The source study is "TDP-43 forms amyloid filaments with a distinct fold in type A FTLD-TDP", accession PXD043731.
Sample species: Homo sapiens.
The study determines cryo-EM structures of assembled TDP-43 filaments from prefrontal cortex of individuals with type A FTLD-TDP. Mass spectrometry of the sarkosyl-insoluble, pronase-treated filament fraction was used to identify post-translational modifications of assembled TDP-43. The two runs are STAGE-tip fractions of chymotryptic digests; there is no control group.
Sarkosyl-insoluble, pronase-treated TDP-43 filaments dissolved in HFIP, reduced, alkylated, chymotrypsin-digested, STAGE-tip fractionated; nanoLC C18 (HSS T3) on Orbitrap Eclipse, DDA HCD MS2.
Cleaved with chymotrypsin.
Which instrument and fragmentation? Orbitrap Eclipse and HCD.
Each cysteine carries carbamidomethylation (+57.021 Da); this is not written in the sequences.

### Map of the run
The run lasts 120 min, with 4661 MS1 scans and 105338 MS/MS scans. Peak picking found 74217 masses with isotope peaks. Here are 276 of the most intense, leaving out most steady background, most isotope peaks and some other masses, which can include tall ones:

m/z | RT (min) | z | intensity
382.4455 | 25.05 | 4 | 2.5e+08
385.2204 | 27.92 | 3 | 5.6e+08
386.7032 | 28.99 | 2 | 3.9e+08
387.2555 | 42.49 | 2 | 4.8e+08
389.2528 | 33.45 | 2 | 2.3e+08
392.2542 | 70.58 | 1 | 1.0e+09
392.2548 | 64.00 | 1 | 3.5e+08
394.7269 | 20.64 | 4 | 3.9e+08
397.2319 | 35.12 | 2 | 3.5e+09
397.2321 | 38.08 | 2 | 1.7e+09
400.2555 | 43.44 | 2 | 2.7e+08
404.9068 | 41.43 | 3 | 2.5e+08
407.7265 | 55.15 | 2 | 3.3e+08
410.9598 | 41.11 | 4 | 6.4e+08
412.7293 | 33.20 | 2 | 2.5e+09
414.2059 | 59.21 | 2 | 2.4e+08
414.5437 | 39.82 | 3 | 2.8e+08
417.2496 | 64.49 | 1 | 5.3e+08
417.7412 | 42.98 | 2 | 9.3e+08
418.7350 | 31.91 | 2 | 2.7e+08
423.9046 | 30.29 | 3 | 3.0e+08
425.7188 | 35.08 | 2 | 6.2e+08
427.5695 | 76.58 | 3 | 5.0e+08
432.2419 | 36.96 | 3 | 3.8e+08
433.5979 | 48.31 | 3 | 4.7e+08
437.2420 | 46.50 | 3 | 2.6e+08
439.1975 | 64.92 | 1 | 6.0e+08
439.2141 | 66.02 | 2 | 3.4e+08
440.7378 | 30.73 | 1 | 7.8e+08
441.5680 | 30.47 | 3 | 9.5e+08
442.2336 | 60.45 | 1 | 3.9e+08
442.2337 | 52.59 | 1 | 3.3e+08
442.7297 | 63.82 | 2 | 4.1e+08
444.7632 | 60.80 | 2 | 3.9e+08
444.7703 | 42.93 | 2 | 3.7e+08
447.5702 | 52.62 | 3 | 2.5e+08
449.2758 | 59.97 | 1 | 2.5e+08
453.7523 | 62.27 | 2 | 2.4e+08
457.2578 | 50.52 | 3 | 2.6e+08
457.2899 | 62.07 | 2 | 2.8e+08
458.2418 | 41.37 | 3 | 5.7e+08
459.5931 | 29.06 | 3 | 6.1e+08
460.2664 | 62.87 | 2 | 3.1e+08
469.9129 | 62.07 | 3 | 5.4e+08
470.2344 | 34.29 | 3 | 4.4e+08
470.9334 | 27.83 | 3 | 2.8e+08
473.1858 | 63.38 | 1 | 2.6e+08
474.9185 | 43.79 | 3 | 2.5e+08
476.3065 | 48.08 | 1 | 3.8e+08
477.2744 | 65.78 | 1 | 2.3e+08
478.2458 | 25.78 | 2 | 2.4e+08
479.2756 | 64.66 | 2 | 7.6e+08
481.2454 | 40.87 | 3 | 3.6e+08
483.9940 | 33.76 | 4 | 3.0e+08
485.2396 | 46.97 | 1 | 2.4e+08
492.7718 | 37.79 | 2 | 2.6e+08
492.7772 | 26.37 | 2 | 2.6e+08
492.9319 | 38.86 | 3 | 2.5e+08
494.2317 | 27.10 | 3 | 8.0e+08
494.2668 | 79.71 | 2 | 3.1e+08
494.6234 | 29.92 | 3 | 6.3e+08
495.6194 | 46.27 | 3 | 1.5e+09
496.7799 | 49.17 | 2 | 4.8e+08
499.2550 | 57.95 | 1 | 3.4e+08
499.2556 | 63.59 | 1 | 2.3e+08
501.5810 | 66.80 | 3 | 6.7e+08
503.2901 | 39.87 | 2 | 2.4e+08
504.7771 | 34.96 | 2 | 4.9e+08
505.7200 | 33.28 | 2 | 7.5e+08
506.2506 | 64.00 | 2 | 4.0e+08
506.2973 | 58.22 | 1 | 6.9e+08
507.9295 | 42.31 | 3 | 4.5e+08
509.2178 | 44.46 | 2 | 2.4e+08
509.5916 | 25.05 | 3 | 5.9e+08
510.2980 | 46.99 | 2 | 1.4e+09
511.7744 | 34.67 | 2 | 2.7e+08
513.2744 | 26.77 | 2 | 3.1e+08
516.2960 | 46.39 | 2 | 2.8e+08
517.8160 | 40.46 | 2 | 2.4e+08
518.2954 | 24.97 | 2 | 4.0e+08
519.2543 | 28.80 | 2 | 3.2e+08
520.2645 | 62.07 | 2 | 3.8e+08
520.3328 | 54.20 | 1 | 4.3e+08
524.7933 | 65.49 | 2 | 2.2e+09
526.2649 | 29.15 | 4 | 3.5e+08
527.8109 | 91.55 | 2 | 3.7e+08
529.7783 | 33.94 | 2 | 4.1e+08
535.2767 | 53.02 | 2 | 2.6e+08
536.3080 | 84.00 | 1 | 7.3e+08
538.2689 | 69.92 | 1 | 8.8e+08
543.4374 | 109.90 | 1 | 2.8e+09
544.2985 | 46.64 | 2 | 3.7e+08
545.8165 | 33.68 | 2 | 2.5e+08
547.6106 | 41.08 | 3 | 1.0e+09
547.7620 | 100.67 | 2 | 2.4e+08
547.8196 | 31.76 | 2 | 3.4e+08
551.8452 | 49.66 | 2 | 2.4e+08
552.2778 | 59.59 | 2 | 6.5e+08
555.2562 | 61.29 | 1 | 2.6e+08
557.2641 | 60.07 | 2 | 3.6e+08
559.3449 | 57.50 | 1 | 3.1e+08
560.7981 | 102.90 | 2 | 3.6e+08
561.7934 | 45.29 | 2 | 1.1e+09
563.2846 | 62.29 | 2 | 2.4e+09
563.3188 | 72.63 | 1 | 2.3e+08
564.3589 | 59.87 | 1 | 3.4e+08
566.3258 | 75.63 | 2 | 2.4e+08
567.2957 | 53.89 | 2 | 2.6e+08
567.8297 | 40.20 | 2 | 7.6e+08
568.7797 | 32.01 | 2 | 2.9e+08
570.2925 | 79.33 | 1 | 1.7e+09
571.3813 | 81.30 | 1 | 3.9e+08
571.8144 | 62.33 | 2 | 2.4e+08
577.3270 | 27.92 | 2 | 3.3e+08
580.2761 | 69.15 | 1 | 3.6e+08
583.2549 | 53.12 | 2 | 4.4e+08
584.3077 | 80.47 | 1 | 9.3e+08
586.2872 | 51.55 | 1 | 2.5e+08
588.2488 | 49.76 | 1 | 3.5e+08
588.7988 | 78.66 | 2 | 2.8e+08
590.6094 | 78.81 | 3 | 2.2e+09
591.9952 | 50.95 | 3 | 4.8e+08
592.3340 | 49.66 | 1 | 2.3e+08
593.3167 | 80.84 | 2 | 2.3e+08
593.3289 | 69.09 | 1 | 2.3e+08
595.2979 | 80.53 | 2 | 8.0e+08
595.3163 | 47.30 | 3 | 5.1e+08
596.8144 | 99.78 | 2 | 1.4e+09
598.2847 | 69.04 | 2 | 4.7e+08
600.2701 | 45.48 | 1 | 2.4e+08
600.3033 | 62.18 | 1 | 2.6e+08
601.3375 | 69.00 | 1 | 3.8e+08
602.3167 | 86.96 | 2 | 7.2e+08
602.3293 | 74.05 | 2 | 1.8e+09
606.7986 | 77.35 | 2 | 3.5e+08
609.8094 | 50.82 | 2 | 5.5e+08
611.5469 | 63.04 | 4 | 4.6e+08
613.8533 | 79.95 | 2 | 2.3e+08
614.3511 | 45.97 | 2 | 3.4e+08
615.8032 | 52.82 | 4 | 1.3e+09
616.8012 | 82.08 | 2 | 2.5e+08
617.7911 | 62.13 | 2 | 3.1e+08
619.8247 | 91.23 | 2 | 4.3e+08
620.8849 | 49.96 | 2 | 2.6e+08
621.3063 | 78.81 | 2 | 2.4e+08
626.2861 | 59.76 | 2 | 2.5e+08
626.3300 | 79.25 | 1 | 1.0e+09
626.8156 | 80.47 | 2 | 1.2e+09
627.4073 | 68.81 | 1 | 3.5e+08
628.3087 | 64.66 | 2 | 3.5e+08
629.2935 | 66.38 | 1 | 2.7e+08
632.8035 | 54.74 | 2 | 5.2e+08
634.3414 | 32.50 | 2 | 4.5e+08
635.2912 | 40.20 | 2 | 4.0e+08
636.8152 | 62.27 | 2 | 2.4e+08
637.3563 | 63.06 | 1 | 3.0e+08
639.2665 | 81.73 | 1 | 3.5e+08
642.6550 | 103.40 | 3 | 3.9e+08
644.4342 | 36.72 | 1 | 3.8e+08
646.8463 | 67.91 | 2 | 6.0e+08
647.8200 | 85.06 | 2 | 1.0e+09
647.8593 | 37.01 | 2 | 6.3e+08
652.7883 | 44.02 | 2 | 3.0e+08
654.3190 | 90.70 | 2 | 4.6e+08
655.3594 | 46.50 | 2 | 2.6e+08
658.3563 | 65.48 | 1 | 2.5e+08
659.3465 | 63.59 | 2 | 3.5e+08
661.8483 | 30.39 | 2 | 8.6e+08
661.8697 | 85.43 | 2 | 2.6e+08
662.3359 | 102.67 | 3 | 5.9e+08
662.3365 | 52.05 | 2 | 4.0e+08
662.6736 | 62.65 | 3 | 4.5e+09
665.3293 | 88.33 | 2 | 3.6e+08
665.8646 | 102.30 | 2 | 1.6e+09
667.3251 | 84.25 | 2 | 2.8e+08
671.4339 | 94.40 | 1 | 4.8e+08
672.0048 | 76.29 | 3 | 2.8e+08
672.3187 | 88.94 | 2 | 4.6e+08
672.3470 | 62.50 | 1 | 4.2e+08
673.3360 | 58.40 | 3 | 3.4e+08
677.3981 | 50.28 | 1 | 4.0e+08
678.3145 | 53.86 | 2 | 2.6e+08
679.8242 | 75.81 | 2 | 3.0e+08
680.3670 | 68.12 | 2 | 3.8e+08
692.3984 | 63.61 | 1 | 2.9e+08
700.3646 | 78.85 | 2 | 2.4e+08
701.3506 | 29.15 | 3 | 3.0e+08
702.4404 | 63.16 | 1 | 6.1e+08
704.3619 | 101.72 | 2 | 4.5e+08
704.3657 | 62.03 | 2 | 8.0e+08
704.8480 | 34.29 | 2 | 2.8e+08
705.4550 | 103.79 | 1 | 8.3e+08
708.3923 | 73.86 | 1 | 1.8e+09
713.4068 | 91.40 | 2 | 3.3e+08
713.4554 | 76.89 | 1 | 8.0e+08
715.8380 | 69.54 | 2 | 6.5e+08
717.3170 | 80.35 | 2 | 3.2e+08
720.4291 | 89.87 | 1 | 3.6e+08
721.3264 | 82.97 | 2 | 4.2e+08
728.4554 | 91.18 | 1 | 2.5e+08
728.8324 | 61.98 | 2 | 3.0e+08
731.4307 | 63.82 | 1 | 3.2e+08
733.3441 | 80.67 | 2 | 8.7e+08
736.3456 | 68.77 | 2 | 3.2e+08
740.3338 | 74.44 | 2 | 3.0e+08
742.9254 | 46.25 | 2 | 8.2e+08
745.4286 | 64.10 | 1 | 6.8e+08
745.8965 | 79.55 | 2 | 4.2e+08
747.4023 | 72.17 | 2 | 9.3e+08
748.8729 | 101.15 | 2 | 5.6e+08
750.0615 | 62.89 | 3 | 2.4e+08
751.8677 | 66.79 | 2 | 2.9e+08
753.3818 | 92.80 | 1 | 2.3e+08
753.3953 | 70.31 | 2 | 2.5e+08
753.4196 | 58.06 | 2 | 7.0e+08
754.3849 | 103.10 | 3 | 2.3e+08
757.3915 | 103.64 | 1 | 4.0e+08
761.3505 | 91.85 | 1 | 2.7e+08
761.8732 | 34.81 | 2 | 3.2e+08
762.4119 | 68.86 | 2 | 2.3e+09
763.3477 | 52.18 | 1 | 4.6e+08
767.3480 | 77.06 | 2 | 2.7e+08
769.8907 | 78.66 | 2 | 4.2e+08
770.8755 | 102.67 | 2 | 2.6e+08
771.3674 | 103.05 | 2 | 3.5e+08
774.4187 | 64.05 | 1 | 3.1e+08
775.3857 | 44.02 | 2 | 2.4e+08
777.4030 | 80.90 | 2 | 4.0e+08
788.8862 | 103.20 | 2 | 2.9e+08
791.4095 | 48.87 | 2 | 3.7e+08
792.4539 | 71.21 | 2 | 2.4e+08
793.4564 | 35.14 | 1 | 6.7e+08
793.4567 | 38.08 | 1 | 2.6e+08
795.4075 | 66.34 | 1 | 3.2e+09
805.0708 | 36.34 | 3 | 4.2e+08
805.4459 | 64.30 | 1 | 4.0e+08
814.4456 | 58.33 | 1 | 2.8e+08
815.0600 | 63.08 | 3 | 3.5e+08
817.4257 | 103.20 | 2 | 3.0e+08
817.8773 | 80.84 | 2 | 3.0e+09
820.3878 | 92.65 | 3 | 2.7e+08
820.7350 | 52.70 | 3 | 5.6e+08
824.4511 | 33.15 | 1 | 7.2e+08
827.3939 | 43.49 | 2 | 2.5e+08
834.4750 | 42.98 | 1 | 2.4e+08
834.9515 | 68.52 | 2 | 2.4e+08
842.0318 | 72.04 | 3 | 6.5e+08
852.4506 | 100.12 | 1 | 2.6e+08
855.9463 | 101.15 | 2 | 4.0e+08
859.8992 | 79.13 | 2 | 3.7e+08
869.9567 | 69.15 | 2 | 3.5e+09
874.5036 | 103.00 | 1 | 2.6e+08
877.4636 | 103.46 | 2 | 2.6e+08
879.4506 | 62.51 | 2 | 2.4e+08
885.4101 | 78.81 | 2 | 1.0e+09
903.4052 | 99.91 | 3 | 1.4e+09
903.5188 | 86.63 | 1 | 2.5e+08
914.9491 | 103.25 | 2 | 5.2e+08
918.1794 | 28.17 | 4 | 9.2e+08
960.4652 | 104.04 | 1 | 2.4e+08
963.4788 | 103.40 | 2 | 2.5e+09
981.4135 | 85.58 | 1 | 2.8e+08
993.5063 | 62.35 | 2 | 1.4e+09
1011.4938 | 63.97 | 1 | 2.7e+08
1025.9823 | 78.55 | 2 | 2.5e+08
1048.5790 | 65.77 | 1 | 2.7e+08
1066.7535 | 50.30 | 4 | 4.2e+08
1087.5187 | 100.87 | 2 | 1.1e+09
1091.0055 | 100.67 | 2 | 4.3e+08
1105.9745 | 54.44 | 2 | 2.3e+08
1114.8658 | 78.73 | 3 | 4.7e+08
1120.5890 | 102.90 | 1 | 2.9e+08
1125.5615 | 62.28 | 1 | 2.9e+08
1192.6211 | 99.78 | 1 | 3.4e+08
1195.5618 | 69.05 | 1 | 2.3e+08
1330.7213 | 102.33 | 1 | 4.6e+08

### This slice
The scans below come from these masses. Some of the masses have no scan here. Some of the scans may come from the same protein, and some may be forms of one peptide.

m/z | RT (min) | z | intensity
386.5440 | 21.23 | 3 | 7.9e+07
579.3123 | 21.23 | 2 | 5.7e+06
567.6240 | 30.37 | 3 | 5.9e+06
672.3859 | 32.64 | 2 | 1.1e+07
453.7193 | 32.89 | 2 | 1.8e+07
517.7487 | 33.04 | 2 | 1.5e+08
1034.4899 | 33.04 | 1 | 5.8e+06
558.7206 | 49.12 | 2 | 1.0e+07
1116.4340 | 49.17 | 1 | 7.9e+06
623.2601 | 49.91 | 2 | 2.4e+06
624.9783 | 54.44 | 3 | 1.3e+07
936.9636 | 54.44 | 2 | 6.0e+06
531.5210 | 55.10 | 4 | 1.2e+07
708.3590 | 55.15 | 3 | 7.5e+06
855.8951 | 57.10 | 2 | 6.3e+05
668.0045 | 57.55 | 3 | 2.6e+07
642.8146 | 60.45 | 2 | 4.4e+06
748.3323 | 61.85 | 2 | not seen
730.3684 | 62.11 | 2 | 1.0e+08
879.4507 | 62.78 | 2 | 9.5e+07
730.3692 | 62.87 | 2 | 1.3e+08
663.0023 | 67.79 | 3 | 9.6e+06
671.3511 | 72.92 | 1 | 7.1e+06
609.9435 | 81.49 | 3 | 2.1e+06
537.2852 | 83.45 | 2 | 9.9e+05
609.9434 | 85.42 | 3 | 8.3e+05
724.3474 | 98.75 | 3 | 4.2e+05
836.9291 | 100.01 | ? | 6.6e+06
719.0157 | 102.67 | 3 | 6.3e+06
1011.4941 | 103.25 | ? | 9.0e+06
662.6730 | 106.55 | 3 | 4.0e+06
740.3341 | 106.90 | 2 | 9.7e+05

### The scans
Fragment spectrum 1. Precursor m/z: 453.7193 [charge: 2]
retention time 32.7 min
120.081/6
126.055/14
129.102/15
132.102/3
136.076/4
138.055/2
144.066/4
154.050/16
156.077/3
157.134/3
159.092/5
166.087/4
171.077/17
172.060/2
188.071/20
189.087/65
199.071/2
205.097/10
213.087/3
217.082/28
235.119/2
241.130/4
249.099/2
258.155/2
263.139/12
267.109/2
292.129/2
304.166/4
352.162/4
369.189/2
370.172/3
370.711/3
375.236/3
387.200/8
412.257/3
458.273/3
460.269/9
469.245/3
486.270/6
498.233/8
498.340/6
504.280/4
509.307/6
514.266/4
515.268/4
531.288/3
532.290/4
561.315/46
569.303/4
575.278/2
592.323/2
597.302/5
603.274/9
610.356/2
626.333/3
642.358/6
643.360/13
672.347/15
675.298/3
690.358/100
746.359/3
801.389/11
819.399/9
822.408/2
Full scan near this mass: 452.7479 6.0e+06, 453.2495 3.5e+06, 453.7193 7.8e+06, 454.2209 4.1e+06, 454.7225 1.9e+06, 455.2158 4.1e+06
Possible peptides:
1. SEETRVW [0.99]
Assigned peaks: 205.097 is y_1, 304.166 is y_2, 460.269 is y_3, 561.315 is y_4, 690.358 is y_5, 819.399 is y_6, 217.082 is b_2, 603.274 is b_5, 672.347 is y_5-H2O, 801.389 is y_6-H2O, 199.071 is b_2-H2O, 189.087 is a_2, 575.278 is a_5, 258.155 is int(TR), 369.189 is int(ETR-H2O), 387.200 is int(ETR), 486.270 is int(ETRV), 159.092 is imm. W

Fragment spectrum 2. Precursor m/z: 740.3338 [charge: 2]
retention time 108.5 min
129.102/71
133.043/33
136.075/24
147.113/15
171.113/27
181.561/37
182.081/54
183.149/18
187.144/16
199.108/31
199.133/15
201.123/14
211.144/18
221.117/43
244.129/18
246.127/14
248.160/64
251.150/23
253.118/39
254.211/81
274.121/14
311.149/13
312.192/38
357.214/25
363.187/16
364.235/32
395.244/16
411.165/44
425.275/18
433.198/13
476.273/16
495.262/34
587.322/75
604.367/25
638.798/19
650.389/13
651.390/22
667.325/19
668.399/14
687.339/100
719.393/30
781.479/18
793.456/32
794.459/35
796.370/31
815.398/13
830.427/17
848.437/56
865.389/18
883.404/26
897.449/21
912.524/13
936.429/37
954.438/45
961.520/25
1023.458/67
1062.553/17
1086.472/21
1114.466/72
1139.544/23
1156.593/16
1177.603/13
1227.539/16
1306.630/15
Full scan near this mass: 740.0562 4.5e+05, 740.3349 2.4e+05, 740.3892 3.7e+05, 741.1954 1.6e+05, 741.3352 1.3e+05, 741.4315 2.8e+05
Possible peptides:
1. IHLMGDESACIAY [0.99]
Assigned peaks: 182.081 is y_1, 253.118 is y_2, 251.150 is b_2, 364.235 is b_3, 667.325 is b_6, 796.370 is b_7, 883.404 is b_8, 954.438 is b_9, 1114.466 is b_10, 1227.539 is b_11, 865.389 is b_8-H2O, 433.198 is b_8-H2O++, 936.429 is b_9-H2O, 1086.472 is a_10, 133.043 is imm. C(cam), 136.075 is imm. Y

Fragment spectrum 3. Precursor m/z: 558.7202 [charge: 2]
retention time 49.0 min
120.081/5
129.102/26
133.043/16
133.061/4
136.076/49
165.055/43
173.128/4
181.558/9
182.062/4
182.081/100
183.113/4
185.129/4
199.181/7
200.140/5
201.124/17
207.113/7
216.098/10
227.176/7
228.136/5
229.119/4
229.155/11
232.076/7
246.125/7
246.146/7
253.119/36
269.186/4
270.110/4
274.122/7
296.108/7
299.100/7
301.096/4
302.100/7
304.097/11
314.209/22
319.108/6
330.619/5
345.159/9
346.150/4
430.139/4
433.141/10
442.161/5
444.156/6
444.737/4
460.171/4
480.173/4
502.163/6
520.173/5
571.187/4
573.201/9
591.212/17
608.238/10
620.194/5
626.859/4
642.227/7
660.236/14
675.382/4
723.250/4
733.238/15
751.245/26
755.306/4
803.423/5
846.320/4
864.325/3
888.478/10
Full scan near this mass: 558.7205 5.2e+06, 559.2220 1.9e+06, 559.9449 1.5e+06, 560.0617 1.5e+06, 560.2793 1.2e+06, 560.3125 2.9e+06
Relative to scan 2, the neutral mass is about 363.23 Da lighter. Shared peaks include that scan's y_1 and y_2. Moved by the same mass: that scan's b_6 to 304.097 (b_3 here), b_7 to 433.141 (b_4 here), b_8 to 520.173 (b_5 here), b_9 to 591.212 (b_6 here), b_10 to 751.245 (b_7 here).
Possible peptides:
1. MGDESACIAY [0.99]
Assigned peaks: 182.081 is y_1, 253.119 is y_2, 304.097 is b_3, 433.141 is b_4, 520.173 is b_5, 591.212 is b_6, 751.245 is b_7, 864.325 is b_8, 502.163 is b_5-H2O, 573.201 is b_6-H2O, 733.238 is b_7-H2O, 846.320 is b_8-H2O, 723.250 is a_7, 185.129 is int(IA), 232.076 is int(AC), 274.122 is int(CI), 301.096 is int(SAC-H2O), 302.100 is int(GDE), 319.108 is int(SAC), 345.159 is int(ACI), 133.043 is imm. C(cam), 136.076 is imm. Y

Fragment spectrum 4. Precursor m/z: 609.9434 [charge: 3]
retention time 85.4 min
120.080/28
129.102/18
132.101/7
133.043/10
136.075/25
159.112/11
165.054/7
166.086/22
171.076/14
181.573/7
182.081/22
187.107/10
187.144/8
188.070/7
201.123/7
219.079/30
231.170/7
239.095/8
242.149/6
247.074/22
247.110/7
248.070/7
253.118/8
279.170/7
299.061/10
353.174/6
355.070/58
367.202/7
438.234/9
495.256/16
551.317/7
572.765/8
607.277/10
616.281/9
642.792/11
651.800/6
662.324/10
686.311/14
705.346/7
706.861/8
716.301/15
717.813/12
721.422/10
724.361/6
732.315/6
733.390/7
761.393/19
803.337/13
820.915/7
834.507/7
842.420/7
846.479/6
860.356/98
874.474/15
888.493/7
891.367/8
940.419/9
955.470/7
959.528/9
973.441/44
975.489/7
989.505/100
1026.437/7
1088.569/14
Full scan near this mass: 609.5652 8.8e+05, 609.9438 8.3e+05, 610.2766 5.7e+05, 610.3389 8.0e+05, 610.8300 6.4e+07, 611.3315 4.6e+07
Possible peptides:
1. NPHIHLMGDESACIAY [0.90]
Assigned peaks: 182.081 is y_1, 253.118 is y_2, 572.765 is b_10++, 616.281 is b_11++, 651.800 is b_12++, 607.277 is b_11-H2O++, 642.792 is b_12-H2O++, 133.043 is imm. C(cam), 136.075 is imm. Y

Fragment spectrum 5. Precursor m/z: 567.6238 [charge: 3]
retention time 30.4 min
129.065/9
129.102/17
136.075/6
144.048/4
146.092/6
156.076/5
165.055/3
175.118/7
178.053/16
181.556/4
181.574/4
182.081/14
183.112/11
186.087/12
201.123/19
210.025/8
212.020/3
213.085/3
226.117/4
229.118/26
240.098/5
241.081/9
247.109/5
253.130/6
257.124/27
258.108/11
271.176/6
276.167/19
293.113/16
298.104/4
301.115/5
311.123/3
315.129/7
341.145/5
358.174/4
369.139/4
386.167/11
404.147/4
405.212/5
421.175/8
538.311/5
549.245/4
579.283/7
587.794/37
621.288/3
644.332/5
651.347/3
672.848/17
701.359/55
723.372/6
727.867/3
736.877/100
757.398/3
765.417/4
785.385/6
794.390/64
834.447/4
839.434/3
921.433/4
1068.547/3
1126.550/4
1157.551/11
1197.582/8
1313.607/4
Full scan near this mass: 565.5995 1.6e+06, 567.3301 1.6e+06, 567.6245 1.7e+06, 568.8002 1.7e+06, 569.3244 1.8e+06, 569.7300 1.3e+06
Possible peptides:
1. LDAGGIPRTAQSEETR [0.99]
Assigned peaks: 175.118 is y_1, 276.167 is y_2, 405.212 is y_3, 621.288 is y_5, 921.433 is y_8, 587.794 is y_10++, 644.332 is y_11++, 672.848 is y_12++, 701.359 is y_13++, 736.877 is y_14++, 794.390 is y_15++, 229.118 is b_2, 1157.551 is y_10-NH3, 579.283 is y_10-NH3++, 727.867 is y_14-H2O++, 785.385 is y_15-H2O++, 201.123 is a_2, 129.065 is int(AG), 186.087 is int(AGG), 301.115 is int(DAGG)

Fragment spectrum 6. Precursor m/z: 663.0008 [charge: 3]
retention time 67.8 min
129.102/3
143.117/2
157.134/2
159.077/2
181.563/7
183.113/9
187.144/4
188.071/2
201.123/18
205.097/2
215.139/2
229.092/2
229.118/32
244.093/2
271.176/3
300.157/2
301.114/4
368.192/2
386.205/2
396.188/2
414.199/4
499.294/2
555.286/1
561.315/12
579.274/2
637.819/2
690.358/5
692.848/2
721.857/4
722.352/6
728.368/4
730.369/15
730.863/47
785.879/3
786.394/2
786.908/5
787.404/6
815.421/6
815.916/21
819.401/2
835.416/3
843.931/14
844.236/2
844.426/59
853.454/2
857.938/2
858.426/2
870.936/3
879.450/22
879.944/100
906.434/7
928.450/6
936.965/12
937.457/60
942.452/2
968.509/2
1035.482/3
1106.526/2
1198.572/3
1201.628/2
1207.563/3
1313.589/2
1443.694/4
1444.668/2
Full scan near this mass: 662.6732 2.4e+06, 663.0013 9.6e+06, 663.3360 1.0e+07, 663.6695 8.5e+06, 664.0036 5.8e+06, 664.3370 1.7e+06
Compared with scan 5, the neutral mass is about 286.13 Da heavier. Recurring here: scan 5's b_2. Moved by the same mass, divided by the ion's charge: scan 5's y_8 to 1207.563 (y_10 here), y_10++ to 730.863 (y_12++ here), y_11++ to 787.404 (y_13++ here), y_12++ to 815.916 (y_14++ here), y_13++ to 844.426 (y_15++ here).
Possible peptides:
1. LDAGGIPRTAQ(+0.98)SEETRVW [0.99]
Assigned peaks: 205.097 is y_1, 561.315 is y_4, 690.358 is y_5, 819.401 is y_6, 906.434 is y_7, 1035.482 is y_8, 1207.563 is y_10, 730.863 is y_12++, 787.404 is y_13++, 815.916 is y_14++, 844.426 is y_15++, 879.944 is y_16++, 937.457 is y_17++, 229.118 is b_2, 300.157 is b_3, 414.199 is b_5, 1443.694 is y_12-NH3, 721.857 is y_12-H2O++, 722.352 is y_12-NH3++, 835.416 is y_15-H2O++, 870.936 is y_16-H2O++, 928.450 is y_17-H2O++, 396.188 is b_5-H2O, 201.123 is a_2, 386.205 is a_5, 244.093 is int(DAG), 301.114 is int(DAGG), 555.286 is int(PRTAQ(+0.98))

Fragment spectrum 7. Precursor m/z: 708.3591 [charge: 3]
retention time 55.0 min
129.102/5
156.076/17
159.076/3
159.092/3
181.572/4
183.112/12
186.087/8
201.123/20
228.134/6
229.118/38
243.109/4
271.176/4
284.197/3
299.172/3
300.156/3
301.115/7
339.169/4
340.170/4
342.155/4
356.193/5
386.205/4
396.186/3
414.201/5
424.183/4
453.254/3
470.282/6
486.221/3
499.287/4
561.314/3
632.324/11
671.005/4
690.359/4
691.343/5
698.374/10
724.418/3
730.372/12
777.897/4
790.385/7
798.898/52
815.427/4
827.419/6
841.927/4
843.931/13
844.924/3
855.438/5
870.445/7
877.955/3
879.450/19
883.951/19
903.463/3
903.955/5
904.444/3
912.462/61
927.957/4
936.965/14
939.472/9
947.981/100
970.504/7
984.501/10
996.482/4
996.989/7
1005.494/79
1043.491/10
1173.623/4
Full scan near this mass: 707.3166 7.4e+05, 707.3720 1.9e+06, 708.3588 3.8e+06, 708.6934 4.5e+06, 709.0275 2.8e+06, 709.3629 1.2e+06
Relative to scan 5, this peptide measures about 422.21 Da heavier. Recurring here: that scan's b_2. Shifted by that mass, divided by the ion's charge: scan 5's y_2 to 698.374 (y_5 here), y_3 to 827.419 (y_6 here), y_5 to 1043.491 (y_8 here), y_10++ to 798.898 (y_13++ here), y_11++ to 855.438 (y_14++ here).
Possible peptides:
1. LDAGGIPRTAQSEETRVWH [0.99]
Assigned peaks: 156.076 is y_1, 342.155 is y_2, 698.374 is y_5, 827.419 is y_6, 1043.491 is y_8, 798.898 is y_13++, 855.438 is y_14++, 883.951 is y_15++, 912.462 is y_16++, 947.981 is y_17++, 632.324 is y_17+++, 1005.494 is y_18++, 229.118 is b_2, 300.156 is b_3, 414.201 is b_5, 841.927 is b_16++, 984.501 is b_18++, 790.385 is y_13-NH3++, 903.463 is y_16-H2O++, 903.955 is y_16-NH3++, 939.472 is y_17-NH3++, 996.482 is y_18-H2O++, 996.989 is y_18-NH3++, 339.169 is b_4-H2O, 396.186 is b_5-H2O, 201.123 is a_2, 386.205 is a_5, 186.087 is int(AGG), 228.134 is int(GGI), 299.172 is int(AGGI), 301.115 is int(DAGG), 159.092 is imm. W

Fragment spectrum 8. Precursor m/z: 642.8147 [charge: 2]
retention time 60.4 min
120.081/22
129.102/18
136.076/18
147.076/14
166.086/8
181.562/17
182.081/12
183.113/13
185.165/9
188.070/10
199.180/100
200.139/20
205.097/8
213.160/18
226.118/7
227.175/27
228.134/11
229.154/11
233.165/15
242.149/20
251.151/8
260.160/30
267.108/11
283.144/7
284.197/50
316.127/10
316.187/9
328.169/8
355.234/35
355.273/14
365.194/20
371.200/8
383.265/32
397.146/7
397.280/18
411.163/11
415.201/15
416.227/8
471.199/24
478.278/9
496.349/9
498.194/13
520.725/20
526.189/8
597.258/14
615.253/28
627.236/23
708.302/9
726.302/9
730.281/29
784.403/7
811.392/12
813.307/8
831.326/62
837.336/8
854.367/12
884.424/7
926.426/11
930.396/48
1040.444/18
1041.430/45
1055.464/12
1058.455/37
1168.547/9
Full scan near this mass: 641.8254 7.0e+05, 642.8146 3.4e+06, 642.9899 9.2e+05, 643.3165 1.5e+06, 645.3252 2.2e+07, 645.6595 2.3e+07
Possible peptides:
1. IIQVTDGSHEW [0.99]
Assigned peaks: 205.097 is y_1, 471.199 is y_3, 615.253 is y_5, 730.281 is y_6, 831.326 is y_7, 930.396 is y_8, 1058.455 is y_9, 227.175 is b_2, 355.234 is b_3, 316.127 is y_2-H2O, 1040.444 is y_9-H2O, 1041.430 is y_9-NH3, 520.725 is y_9-H2O++, 199.180 is a_2, 200.139 is int(QV-CO), 228.134 is int(QV), 242.149 is int(IQ), 267.108 is int(HE), 397.146 is int(DGSH), 411.163 is int(GSHE)

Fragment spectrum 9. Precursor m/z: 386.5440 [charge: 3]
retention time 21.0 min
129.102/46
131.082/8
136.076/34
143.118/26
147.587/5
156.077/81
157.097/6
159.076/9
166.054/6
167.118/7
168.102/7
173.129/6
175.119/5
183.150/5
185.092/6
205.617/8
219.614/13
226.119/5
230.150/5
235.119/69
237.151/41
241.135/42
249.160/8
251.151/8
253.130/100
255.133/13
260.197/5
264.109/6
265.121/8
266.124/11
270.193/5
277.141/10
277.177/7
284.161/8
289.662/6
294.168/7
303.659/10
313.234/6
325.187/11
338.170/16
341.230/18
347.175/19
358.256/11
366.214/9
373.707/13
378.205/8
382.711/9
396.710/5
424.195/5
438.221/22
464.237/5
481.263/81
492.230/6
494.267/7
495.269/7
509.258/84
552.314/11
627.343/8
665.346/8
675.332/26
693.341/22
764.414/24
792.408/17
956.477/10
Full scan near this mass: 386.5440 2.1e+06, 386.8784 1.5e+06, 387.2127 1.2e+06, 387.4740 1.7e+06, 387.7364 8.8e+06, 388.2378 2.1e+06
Possible peptides:
1. HRSGAPSVLPH [0.99]
Assigned peaks: 156.077 is y_1, 253.130 is y_2, 366.214 is y_3, 552.314 is y_5, 325.187 is y_6++, 294.168 is b_2, 147.587 is b_2++, 438.221 is b_4, 219.614 is b_4++, 509.258 is b_5, 255.133 is b_5++, 303.659 is b_6++, 693.341 is b_7, 347.175 is b_7++, 792.408 is b_8, 396.710 is b_8++, 235.119 is y_2-H2O, 277.141 is b_2-NH3, 492.230 is b_5-NH3, 675.332 is b_7-H2O, 338.170 is b_7-H2O++, 481.263 is a_5, 665.346 is a_7, 764.414 is a_8, 157.097 is int(PS-CO), 185.092 is int(PS), 226.119 is int(GAP), 284.161 is int(PSV)

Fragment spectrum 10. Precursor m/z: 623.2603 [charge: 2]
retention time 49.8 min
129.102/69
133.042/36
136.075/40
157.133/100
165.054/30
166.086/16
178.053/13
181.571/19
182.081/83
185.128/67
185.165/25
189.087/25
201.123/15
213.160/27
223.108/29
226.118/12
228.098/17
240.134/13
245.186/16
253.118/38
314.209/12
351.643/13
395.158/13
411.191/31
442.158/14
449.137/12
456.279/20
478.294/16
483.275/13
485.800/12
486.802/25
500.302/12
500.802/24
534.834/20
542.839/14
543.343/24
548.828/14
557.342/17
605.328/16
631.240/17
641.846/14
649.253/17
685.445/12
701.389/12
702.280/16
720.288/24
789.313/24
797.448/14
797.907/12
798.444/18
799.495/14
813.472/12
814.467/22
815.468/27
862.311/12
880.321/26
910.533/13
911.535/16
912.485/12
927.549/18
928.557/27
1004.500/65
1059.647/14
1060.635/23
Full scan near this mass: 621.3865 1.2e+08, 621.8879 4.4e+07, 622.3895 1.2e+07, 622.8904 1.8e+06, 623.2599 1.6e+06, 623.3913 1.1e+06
Relative to scan 3, the neutral mass is about 129.08 Da heavier. Recurring here: that scan's y_1 and y_2. Moved by the same mass: scan 3's b_5 to 649.253 (b_6 here), b_6 to 720.288 (b_7 here), b_7 to 880.321 (b_8 here).
Possible peptides:
1. LM(+15.99)GDESACIAY [0.99]
Assigned peaks: 182.081 is y_1, 253.118 is y_2, 649.253 is b_6, 720.288 is b_7, 880.321 is b_8, 631.240 is b_6-H2O, 702.280 is b_7-H2O, 862.311 is b_8-H2O, 133.042 is imm. C(cam), 136.075 is imm. Y

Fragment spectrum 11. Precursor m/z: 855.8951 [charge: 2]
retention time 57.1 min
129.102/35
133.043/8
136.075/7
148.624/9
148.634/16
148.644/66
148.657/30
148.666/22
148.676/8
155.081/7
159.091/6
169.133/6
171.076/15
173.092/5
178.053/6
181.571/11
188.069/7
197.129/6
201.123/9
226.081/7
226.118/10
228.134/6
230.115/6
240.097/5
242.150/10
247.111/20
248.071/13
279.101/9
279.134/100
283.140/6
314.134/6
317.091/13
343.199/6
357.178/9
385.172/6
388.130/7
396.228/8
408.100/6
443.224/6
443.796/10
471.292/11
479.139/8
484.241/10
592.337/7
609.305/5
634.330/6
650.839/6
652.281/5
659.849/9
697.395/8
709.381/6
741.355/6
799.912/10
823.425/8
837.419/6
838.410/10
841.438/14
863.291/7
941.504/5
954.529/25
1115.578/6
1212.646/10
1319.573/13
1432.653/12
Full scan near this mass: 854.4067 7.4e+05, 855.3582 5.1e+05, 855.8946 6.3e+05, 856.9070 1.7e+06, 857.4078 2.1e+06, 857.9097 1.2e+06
Possible peptides:
1. SCCAPSEAVKSAAIPY [0.90]
Assigned peaks: 279.134 is y_2, 248.071 is b_2, 408.100 is b_3, 479.139 is b_4, 1319.573 is b_13, 1432.653 is b_14, 230.115 is int(SAA), 314.134 is int(PSE), 343.199 is int(SAAI), 385.172 is int(APSE), 484.241 is int(PSEAV), 133.043 is imm. C(cam), 136.075 is imm. Y

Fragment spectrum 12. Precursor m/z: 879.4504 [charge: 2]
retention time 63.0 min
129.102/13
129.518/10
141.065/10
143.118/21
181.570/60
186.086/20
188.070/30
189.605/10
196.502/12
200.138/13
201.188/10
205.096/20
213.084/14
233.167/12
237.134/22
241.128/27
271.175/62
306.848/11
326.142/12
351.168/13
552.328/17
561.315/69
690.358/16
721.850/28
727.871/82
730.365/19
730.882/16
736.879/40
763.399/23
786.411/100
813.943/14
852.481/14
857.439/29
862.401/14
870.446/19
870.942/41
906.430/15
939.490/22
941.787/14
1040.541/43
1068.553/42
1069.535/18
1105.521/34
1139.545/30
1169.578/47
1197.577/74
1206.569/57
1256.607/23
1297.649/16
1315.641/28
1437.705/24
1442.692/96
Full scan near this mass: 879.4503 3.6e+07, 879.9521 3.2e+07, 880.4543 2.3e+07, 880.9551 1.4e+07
Compared with scan 1, the neutral mass is about 851.46 Da heavier. Recurring here: that scan's y_1, y_4 and y_5. Shifted by that mass: scan 1's b_2 to 1068.553 (b_11 here).
Possible peptides:
1. AGGIPRTAQSEETRVW [0.99]
Assigned peaks: 205.096 is y_1, 561.315 is y_4, 690.358 is y_5, 906.430 is y_7, 1105.521 is y_9, 1206.569 is y_10, 730.365 is y_12++, 186.086 is b_3, 552.328 is b_6, 852.481 is b_9, 939.490 is b_10, 1068.553 is b_11, 1197.577 is b_12, 727.871 is b_14++, 1442.692 is y_12-NH3, 721.850 is y_12-NH3++, 1437.705 is b_14-NH3, 1040.541 is a_11, 870.446 is prec-H2O++, 870.942 is prec-NH3++

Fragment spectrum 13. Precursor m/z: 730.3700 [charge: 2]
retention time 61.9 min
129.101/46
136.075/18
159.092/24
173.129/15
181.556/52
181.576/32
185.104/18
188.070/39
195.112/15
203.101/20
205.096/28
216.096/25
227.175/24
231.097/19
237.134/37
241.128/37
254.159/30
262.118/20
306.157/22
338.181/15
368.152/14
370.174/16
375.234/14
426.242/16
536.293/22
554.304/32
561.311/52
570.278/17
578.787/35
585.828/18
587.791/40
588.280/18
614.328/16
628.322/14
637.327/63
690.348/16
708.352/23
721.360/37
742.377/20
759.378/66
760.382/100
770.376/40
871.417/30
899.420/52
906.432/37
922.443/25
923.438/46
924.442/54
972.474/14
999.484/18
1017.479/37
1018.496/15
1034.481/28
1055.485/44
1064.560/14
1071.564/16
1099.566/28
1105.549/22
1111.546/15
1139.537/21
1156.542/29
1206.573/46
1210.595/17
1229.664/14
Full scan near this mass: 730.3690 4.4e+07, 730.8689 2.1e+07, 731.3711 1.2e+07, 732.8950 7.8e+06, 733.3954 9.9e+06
Compared with scan 12, this peptide measures about 298.16 Da lighter. Shared peaks include that scan's y_1, y_4, y_5, y_7 and y_10. Shifted by that mass, divided by the ion's charge: that scan's b_6 to 254.159 (b_2 here), b_11 to 770.376 (b_7 here), b_12 to 899.420 (b_8 here), b_14++ to 578.787 (b_10++ here).
Possible peptides:
1. PRTAQSEETRVW [0.99]
Assigned peaks: 205.096 is y_1, 561.311 is y_4, 690.348 is y_5, 906.432 is y_7, 1034.481 is y_8, 1206.573 is y_10, 254.159 is b_2, 426.242 is b_4, 554.304 is b_5, 770.376 is b_7, 899.420 is b_8, 578.787 is b_10++, 628.322 is b_11++, 237.134 is b_2-NH3, 338.181 is b_3-NH3, 536.293 is b_5-H2O, 1139.537 is b_10-NH3, 570.278 is b_10-NH3++, 742.377 is a_7, 721.360 is prec-H2O++, 159.092 is imm. W

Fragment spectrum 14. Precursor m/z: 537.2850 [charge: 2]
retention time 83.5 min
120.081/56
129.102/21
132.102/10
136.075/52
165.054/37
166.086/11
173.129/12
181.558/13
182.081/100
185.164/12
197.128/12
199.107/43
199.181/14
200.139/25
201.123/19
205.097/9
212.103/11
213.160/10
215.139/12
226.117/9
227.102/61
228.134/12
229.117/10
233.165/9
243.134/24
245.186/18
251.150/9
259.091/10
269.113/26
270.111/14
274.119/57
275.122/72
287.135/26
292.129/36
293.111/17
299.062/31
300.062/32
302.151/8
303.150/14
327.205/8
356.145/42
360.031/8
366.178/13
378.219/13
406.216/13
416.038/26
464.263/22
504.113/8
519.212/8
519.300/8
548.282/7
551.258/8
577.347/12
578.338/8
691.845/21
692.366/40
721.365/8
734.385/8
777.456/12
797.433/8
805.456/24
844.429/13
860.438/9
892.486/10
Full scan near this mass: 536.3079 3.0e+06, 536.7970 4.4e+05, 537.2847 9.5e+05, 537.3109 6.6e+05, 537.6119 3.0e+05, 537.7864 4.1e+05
Possible peptides:
1. NLVHLDLSY [0.99]
Assigned peaks: 182.081 is y_1, 269.113 is y_2, 228.134 is b_2, 327.205 is b_3, 464.263 is b_4, 577.347 is b_5, 692.366 is b_6, 805.456 is b_7, 892.486 is b_8, 200.139 is a_2, 366.178 is int(HLD), 136.075 is imm. Y

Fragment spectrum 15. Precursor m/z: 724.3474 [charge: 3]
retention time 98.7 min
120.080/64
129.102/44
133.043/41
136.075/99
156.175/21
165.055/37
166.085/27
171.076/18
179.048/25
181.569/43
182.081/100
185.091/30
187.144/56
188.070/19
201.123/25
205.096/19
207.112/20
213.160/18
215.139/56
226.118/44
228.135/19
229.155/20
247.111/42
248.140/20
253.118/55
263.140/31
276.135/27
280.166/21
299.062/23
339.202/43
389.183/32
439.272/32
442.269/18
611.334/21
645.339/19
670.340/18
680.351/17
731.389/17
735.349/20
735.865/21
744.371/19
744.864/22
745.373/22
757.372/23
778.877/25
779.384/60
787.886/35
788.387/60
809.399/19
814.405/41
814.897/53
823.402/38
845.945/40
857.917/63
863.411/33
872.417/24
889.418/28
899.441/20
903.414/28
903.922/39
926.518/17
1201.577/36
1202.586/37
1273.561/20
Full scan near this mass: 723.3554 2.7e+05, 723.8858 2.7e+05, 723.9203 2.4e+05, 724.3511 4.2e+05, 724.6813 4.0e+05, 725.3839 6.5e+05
Against scan 4, this peptide measures about 343.21 Da heavier. Shared peaks include that scan's y_1 and y_2. Moved by the same mass, divided by the ion's charge: that scan's b_10++ to 744.371 (b_13++ here), b_11++ to 787.886 (b_14++ here), b_12++ to 823.402 (b_15++ here).
Possible peptides:
1. TILNPHIHLM(+15.99)GDESACIAY [0.98]
Assigned peaks: 182.081 is y_1, 253.118 is y_2, 215.139 is b_2, 442.269 is b_4, 926.518 is b_8, 744.371 is b_13++, 787.886 is b_14++, 823.402 is b_15++, 903.414 is b_16++, 735.865 is b_13-NH3++, 778.877 is b_14-H2O++, 814.405 is b_15-H2O++, 814.897 is b_15-NH3++, 187.144 is a_2, 133.043 is imm. C(cam), 136.075 is imm. Y, 788.387 is b_14++ M+1, 903.922 is b_16++ M+1

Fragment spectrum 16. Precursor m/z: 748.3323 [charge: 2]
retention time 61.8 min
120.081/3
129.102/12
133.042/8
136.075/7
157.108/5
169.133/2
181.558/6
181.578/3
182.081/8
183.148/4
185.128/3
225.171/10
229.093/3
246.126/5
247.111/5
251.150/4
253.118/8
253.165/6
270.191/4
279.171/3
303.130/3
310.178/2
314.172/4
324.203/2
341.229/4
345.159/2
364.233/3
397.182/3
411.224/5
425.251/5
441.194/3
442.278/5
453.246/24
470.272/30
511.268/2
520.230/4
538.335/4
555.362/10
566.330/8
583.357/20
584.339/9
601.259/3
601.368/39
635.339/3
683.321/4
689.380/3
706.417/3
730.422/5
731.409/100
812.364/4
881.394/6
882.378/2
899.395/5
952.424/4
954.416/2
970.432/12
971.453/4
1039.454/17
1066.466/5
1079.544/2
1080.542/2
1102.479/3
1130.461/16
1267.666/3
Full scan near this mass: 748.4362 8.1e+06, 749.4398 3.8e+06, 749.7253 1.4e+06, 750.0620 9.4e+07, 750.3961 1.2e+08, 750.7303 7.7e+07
Against scan 2, the neutral mass is about 16.00 Da heavier. Recurring here: that scan's b_2, b_3, y_1 and y_2. Shifted by that mass: scan 2's b_6 to 683.321, b_7 to 812.364, b_8 to 899.395, b_9 to 970.432, b_10 to 1130.461.
Possible peptides:
1. IHLM(+15.99)GDESACIAY [0.99]
Assigned peaks: 182.081 is y_1, 253.118 is y_2, 251.150 is b_2, 364.233 is b_3, 511.268 is b_4, 683.321 is b_6, 812.364 is b_7, 899.395 is b_8, 970.432 is b_9, 1130.461 is b_10, 881.394 is b_8-H2O, 441.194 is b_8-H2O++, 952.424 is b_9-H2O, 1066.466 is b_10-CH4SO, 133.042 is imm. C(cam), 136.075 is imm. Y

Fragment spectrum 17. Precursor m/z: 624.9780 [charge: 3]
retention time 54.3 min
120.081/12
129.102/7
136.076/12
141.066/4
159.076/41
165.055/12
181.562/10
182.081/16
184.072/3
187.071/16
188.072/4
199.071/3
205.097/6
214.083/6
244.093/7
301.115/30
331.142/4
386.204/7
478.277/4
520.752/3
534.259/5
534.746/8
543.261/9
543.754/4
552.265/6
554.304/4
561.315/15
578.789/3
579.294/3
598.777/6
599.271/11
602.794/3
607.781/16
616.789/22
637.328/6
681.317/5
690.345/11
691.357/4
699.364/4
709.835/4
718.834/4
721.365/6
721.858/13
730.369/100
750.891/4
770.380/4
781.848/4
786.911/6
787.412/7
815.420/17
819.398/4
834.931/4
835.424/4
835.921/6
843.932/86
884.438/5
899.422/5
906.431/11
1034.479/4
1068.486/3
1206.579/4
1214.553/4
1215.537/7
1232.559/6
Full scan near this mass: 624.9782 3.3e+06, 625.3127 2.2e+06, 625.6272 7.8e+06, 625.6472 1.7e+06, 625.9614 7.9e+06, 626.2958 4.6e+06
Compared with scan 12, the neutral mass is about 115.03 Da heavier. The peaks in common include scan 12's y_1, y_4, y_7, y_10 and y_12++. Moved by the same mass: scan 12's b_3 to 301.115 (b_4 here).
Possible peptides:
1. DAGGIPRTAQSEETRVW [0.99]
Assigned peaks: 205.097 is y_1, 561.315 is y_4, 819.398 is y_6, 906.431 is y_7, 1206.579 is y_10, 730.369 is y_12++, 786.911 is y_13++, 815.420 is y_14++, 843.932 is y_15++, 187.071 is b_2, 244.093 is b_3, 301.115 is b_4, 721.365 is y_12-H2O++, 721.858 is y_12-NH3++, 835.424 is y_15-NH3++, 159.076 is a_2, 554.304 is int(PRTAQ), 787.412 is y_13++ M+1, 835.921 is y_15-NH3++ M+1

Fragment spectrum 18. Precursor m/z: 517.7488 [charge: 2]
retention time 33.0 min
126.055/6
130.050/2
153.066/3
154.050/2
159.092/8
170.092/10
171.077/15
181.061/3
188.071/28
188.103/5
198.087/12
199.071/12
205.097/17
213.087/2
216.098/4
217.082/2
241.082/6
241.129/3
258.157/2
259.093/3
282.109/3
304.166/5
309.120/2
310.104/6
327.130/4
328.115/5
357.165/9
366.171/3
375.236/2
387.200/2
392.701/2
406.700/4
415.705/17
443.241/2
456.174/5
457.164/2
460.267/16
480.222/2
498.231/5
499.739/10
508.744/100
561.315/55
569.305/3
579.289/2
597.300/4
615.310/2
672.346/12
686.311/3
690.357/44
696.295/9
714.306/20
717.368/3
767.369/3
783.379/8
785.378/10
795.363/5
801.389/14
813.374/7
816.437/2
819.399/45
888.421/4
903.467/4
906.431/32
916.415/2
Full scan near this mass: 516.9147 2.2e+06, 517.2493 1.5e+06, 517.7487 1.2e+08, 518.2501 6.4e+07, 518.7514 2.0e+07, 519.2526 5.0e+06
Relative to scan 1, the neutral mass is about 128.06 Da heavier. The peaks in common include that scan's y_1, y_2, y_3, y_4, y_5 and y_6.
Possible peptides:
1. QSEETRVW [0.99]
Assigned peaks: 205.097 is y_1, 304.166 is y_2, 460.267 is y_3, 561.315 is y_4, 690.357 is y_5, 819.399 is y_6, 906.431 is y_7, 216.098 is b_2, 366.171 is b_6++, 415.705 is b_7++, 443.241 is y_3-NH3, 672.346 is y_5-H2O, 801.389 is y_6-H2O, 888.421 is y_7-H2O, 198.087 is b_2-H2O, 199.071 is b_2-NH3, 327.130 is b_3-H2O, 328.115 is b_3-NH3, 456.174 is b_4-H2O, 714.306 is b_6-NH3, 357.165 is b_6-H2O++, 813.374 is b_7-NH3, 406.700 is b_7-H2O++, 188.103 is a_2, 508.744 is prec-H2O++, 217.082 is int(SE), 241.082 is int(EE-H2O), 258.157 is int(TR), 259.093 is int(EE), 387.200 is int(ETR), 159.092 is imm. W

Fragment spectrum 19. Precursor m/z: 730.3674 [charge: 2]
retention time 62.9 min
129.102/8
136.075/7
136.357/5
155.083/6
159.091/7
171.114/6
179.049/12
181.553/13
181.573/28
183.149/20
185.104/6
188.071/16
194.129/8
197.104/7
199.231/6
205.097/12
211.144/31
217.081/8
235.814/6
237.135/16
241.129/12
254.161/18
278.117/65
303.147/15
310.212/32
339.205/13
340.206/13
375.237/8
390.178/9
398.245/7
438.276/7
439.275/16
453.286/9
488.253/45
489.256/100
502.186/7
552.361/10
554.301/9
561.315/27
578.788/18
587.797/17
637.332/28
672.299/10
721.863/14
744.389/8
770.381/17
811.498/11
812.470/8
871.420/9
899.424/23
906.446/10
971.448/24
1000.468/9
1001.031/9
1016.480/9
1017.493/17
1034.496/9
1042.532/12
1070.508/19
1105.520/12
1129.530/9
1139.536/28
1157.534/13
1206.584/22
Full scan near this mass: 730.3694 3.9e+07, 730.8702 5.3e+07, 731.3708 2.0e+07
Same precursor as scan 13. The peaks in common include scan 13's b_7, b_8, b_10++, y_1, y_4, y_7, y_8 and y_10.
Possible peptides:
1. PRTAQSEETRVW [0.99]
Assigned peaks: 205.097 is y_1, 561.315 is y_4, 906.446 is y_7, 1034.496 is y_8, 1105.520 is y_9, 1206.584 is y_10, 254.161 is b_2, 554.301 is b_5, 770.381 is b_7, 899.424 is b_8, 1000.468 is b_9, 578.788 is b_10++, 1016.480 is y_8-H2O, 237.135 is b_2-NH3, 1139.536 is b_10-NH3, 721.863 is prec-NH3++, 159.091 is imm. W

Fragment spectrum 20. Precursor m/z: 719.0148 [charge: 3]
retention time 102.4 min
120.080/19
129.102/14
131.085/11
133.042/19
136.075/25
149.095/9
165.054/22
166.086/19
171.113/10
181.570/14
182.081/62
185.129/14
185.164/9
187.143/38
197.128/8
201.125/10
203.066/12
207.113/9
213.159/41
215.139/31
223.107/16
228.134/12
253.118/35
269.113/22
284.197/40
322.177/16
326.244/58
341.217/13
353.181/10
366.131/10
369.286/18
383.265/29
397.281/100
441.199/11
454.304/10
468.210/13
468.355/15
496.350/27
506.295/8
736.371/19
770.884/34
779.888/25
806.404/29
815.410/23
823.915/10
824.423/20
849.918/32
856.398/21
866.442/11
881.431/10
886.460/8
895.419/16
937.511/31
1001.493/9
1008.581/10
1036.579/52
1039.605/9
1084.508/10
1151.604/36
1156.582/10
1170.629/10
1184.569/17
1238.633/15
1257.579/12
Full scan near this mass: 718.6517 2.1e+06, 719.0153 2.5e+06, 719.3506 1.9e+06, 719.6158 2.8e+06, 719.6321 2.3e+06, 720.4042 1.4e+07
Against scan 15, the neutral mass is about 16.00 Da lighter. Recurring here: that scan's b_2, y_1 and y_2. Moved by the same mass, divided by the ion's charge: that scan's b_13++ to 736.371, b_14++ to 779.888, b_15++ to 815.410, b_16++ to 895.419.
Possible peptides:
1. TILNPHIHLMGDESACIAY [0.99]
Assigned peaks: 182.081 is y_1, 253.118 is y_2, 215.139 is b_2, 1039.605 is b_9, 736.371 is b_13++, 779.888 is b_14++, 815.410 is b_15++, 895.419 is b_16++, 197.128 is b_2-H2O, 770.884 is b_14-H2O++, 806.404 is b_15-H2O++, 187.143 is a_2, 341.217 is int(ILN), 133.042 is imm. C(cam), 136.075 is imm. Y

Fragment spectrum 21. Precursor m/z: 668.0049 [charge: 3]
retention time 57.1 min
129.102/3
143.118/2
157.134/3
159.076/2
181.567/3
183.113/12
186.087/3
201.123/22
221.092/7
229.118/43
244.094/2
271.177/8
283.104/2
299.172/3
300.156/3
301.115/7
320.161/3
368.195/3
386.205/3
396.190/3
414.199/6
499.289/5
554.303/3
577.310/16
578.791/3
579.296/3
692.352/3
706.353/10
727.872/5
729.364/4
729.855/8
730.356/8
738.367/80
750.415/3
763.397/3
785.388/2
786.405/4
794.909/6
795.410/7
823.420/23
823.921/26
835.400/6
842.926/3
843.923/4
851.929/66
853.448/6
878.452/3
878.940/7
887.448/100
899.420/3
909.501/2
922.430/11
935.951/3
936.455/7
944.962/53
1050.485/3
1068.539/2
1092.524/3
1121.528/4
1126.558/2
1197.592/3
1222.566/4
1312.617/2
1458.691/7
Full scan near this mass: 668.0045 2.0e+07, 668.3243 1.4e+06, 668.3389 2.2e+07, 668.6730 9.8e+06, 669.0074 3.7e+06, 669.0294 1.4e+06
Against scan 6, this peptide measures about 15.01 Da heavier. Recurring here: that scan's b_2, b_3 and b_5. Shifted by that mass, divided by the ion's charge: that scan's y_8 to 1050.485, y_10 to 1222.566, y_12++ to 738.367, y_13++ to 794.909, y_14++ to 823.420.
Possible peptides:
1. LDAGGIPRTAQSEETRVW(+15.99) [0.90]
Assigned peaks: 221.092 is y_1, 320.161 is y_2, 577.310 is y_4, 706.353 is y_5, 835.400 is y_6, 922.430 is y_7, 1050.485 is y_8, 1121.528 is y_9, 1222.566 is y_10, 738.367 is y_12++, 794.909 is y_13++, 823.420 is y_14++, 851.929 is y_15++, 887.448 is y_16++, 944.962 is y_17++, 229.118 is b_2, 300.156 is b_3, 414.199 is b_5, 1458.691 is y_12-NH3, 729.364 is y_12-H2O++, 729.855 is y_12-NH3++, 842.926 is y_15-H2O++, 878.940 is y_16-NH3++, 935.951 is y_17-H2O++, 936.455 is y_17-NH3++, 396.190 is b_5-H2O, 201.123 is a_2, 386.205 is a_5, 186.087 is int(AGG), 244.094 is int(DAG), 299.172 is int(AGGI), 301.115 is int(DAGG), 554.303 is int(PRTAQ), 730.356 is y_12-NH3++ M+1, 795.410 is y_13++ M+1, 823.921 is y_14++ M+1

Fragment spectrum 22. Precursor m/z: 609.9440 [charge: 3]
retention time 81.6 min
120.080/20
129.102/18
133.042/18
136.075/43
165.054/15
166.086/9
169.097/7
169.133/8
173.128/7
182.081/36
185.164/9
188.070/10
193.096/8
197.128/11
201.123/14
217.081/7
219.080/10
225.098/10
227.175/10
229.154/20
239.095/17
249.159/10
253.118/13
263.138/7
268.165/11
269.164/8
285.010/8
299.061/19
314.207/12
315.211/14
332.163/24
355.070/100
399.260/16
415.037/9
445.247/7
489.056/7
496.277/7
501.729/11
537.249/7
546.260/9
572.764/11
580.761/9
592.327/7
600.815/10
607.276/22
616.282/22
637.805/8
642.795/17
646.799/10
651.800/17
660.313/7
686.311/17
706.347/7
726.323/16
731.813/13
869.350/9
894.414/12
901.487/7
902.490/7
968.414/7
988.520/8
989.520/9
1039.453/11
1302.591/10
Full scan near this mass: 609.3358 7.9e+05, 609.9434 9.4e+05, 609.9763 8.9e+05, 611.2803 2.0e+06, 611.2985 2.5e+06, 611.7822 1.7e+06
Same precursor as scan 4, but 4 min earlier. Recurring here: scan 4's b_10++, b_11++, b_12++, y_1 and y_2.
Possible peptides:
1. NPHIHLMGDESACIAY [0.90]
Assigned peaks: 182.081 is y_1, 253.118 is y_2, 572.764 is b_10++, 616.282 is b_11++, 1302.591 is b_12, 651.800 is b_12++, 731.813 is b_13++, 607.276 is b_11-H2O++, 642.795 is b_12-H2O++, 133.042 is imm. C(cam), 136.075 is imm. Y

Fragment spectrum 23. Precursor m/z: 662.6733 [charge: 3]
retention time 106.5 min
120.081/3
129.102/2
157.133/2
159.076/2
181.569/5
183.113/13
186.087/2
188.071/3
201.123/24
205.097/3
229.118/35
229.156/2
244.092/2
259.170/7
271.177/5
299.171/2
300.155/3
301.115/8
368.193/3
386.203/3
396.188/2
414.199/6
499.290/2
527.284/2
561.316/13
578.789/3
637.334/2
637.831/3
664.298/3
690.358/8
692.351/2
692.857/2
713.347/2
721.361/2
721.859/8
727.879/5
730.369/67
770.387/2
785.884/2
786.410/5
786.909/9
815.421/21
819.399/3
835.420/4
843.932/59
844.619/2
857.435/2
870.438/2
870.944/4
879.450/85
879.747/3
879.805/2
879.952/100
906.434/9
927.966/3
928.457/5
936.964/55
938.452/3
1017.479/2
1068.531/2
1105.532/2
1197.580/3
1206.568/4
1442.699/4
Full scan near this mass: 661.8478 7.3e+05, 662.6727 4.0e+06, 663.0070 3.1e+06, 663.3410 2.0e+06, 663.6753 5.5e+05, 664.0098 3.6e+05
Relative to scan 6, the neutral mass is about 0.98 Da lighter. The peaks in common include that scan's b_2, b_3, b_5, y_1, y_4, y_5, y_6 and y_7. Moved by the same mass, divided by the ion's charge: scan 6's y_10 to 1206.568, y_12++ to 730.369, y_13++ to 786.909, y_14++ to 815.421, y_15++ to 843.932.
Possible peptides:
1. LDAGGIPRTAQSEETRVW [0.99]
Assigned peaks: 205.097 is y_1, 561.316 is y_4, 690.358 is y_5, 819.399 is y_6, 906.434 is y_7, 1105.532 is y_9, 1206.568 is y_10, 730.369 is y_12++, 786.909 is y_13++, 815.421 is y_14++, 843.932 is y_15++, 879.450 is y_16++, 936.964 is y_17++, 229.118 is b_2, 300.155 is b_3, 414.199 is b_5, 527.284 is b_6, 713.347 is b_14++, 1442.699 is y_12-NH3, 721.361 is y_12-H2O++, 721.859 is y_12-NH3++, 835.420 is y_15-NH3++, 870.438 is y_16-H2O++, 870.944 is y_16-NH3++, 927.966 is y_17-H2O++, 928.457 is y_17-NH3++, 396.188 is b_5-H2O, 201.123 is a_2, 386.203 is a_5, 499.290 is a_6, 186.087 is int(AGG), 244.092 is int(DAG), 299.171 is int(AGGI), 301.115 is int(DAGG), 879.952 is y_16++ M+1

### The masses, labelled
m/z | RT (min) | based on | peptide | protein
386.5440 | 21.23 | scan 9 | HRSGAPSVLPH | CAMK2A
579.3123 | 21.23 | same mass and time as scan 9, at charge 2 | HRSGAPSVLPH | CAMK2A
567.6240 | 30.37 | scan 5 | LDAGGIPRTAQSEETR | CAMK2A
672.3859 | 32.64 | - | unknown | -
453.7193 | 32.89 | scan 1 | SEETRVW | CAMK2A (or a close relative)
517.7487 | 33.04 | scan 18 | QSEETRVW | CAMK2A (or a close relative)
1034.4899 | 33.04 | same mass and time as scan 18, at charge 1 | QSEETRVW | CAMK2A (or a close relative)
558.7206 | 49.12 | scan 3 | MGDESACIAY | CAMK2A
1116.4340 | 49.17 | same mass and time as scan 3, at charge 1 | MGDESACIAY | CAMK2A
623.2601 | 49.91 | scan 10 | LM(+15.99)GDESACIAY | CAMK2A
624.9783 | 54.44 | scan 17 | DAGGIPRTAQSEETRVW | CAMK2A
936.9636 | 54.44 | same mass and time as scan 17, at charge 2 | DAGGIPRTAQSEETRVW | CAMK2A
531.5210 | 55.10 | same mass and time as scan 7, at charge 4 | LDAGGIPRTAQSEETRVWH | CAMK2A
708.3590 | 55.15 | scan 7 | LDAGGIPRTAQSEETRVWH | CAMK2A
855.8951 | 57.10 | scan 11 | SCCAPSEAVKSAAIPY | NISCH
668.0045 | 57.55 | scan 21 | LDAGGIPRTAQSEETRVW(+15.99) | CAMK2A
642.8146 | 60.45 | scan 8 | IIQVTDGSHEW | NISCH
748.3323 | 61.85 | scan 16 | IHLM(+15.99)GDESACIAY | CAMK2A
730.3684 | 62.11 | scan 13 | PRTAQSEETRVW | CAMK2A
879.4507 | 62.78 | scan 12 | AGGIPRTAQSEETRVW | CAMK2A
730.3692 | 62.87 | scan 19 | PRTAQSEETRVW | CAMK2A
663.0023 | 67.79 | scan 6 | LDAGGIPRTAQ(+0.98)SEETRVW | CAMK2A
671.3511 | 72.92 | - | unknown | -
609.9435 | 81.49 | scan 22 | NPHIHLMGDESACIAY | CAMK2A
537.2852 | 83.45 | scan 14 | NLVHLDLSY | NISCH
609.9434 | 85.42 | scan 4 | NPHIHLMGDESACIAY | CAMK2A
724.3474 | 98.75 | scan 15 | TILNPHIHLM(+15.99)GDESACIAY | CAMK2A
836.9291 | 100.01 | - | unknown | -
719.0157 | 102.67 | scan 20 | TILNPHIHLMGDESACIAY | CAMK2A
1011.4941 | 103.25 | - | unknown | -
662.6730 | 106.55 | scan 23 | LDAGGIPRTAQSEETRVW | CAMK2A
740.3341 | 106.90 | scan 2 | IHLMGDESACIAY | CAMK2A

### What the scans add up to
- Scans 1, 2, 3, 4, 5, 6, 7, 9, 10, 12, 13, 15, 16, 17, 18, 19, 20, 21, 22 and 23: 14 peptides of Calcium/calmodulin-dependent protein kinase type II subunit alpha (CAMK2A, Q9UQM7). These scans cover residues 413-431, 438-456 and 468-478 of its 478 residues. 2 of the peptides could also come from a close relative.
- Scans 8, 11 and 14: 3 peptides of Nischarin (NISCH, Q9Y2I1). These scans cover residues 34-44, 333-341 and 893-908 of its 1504 residues.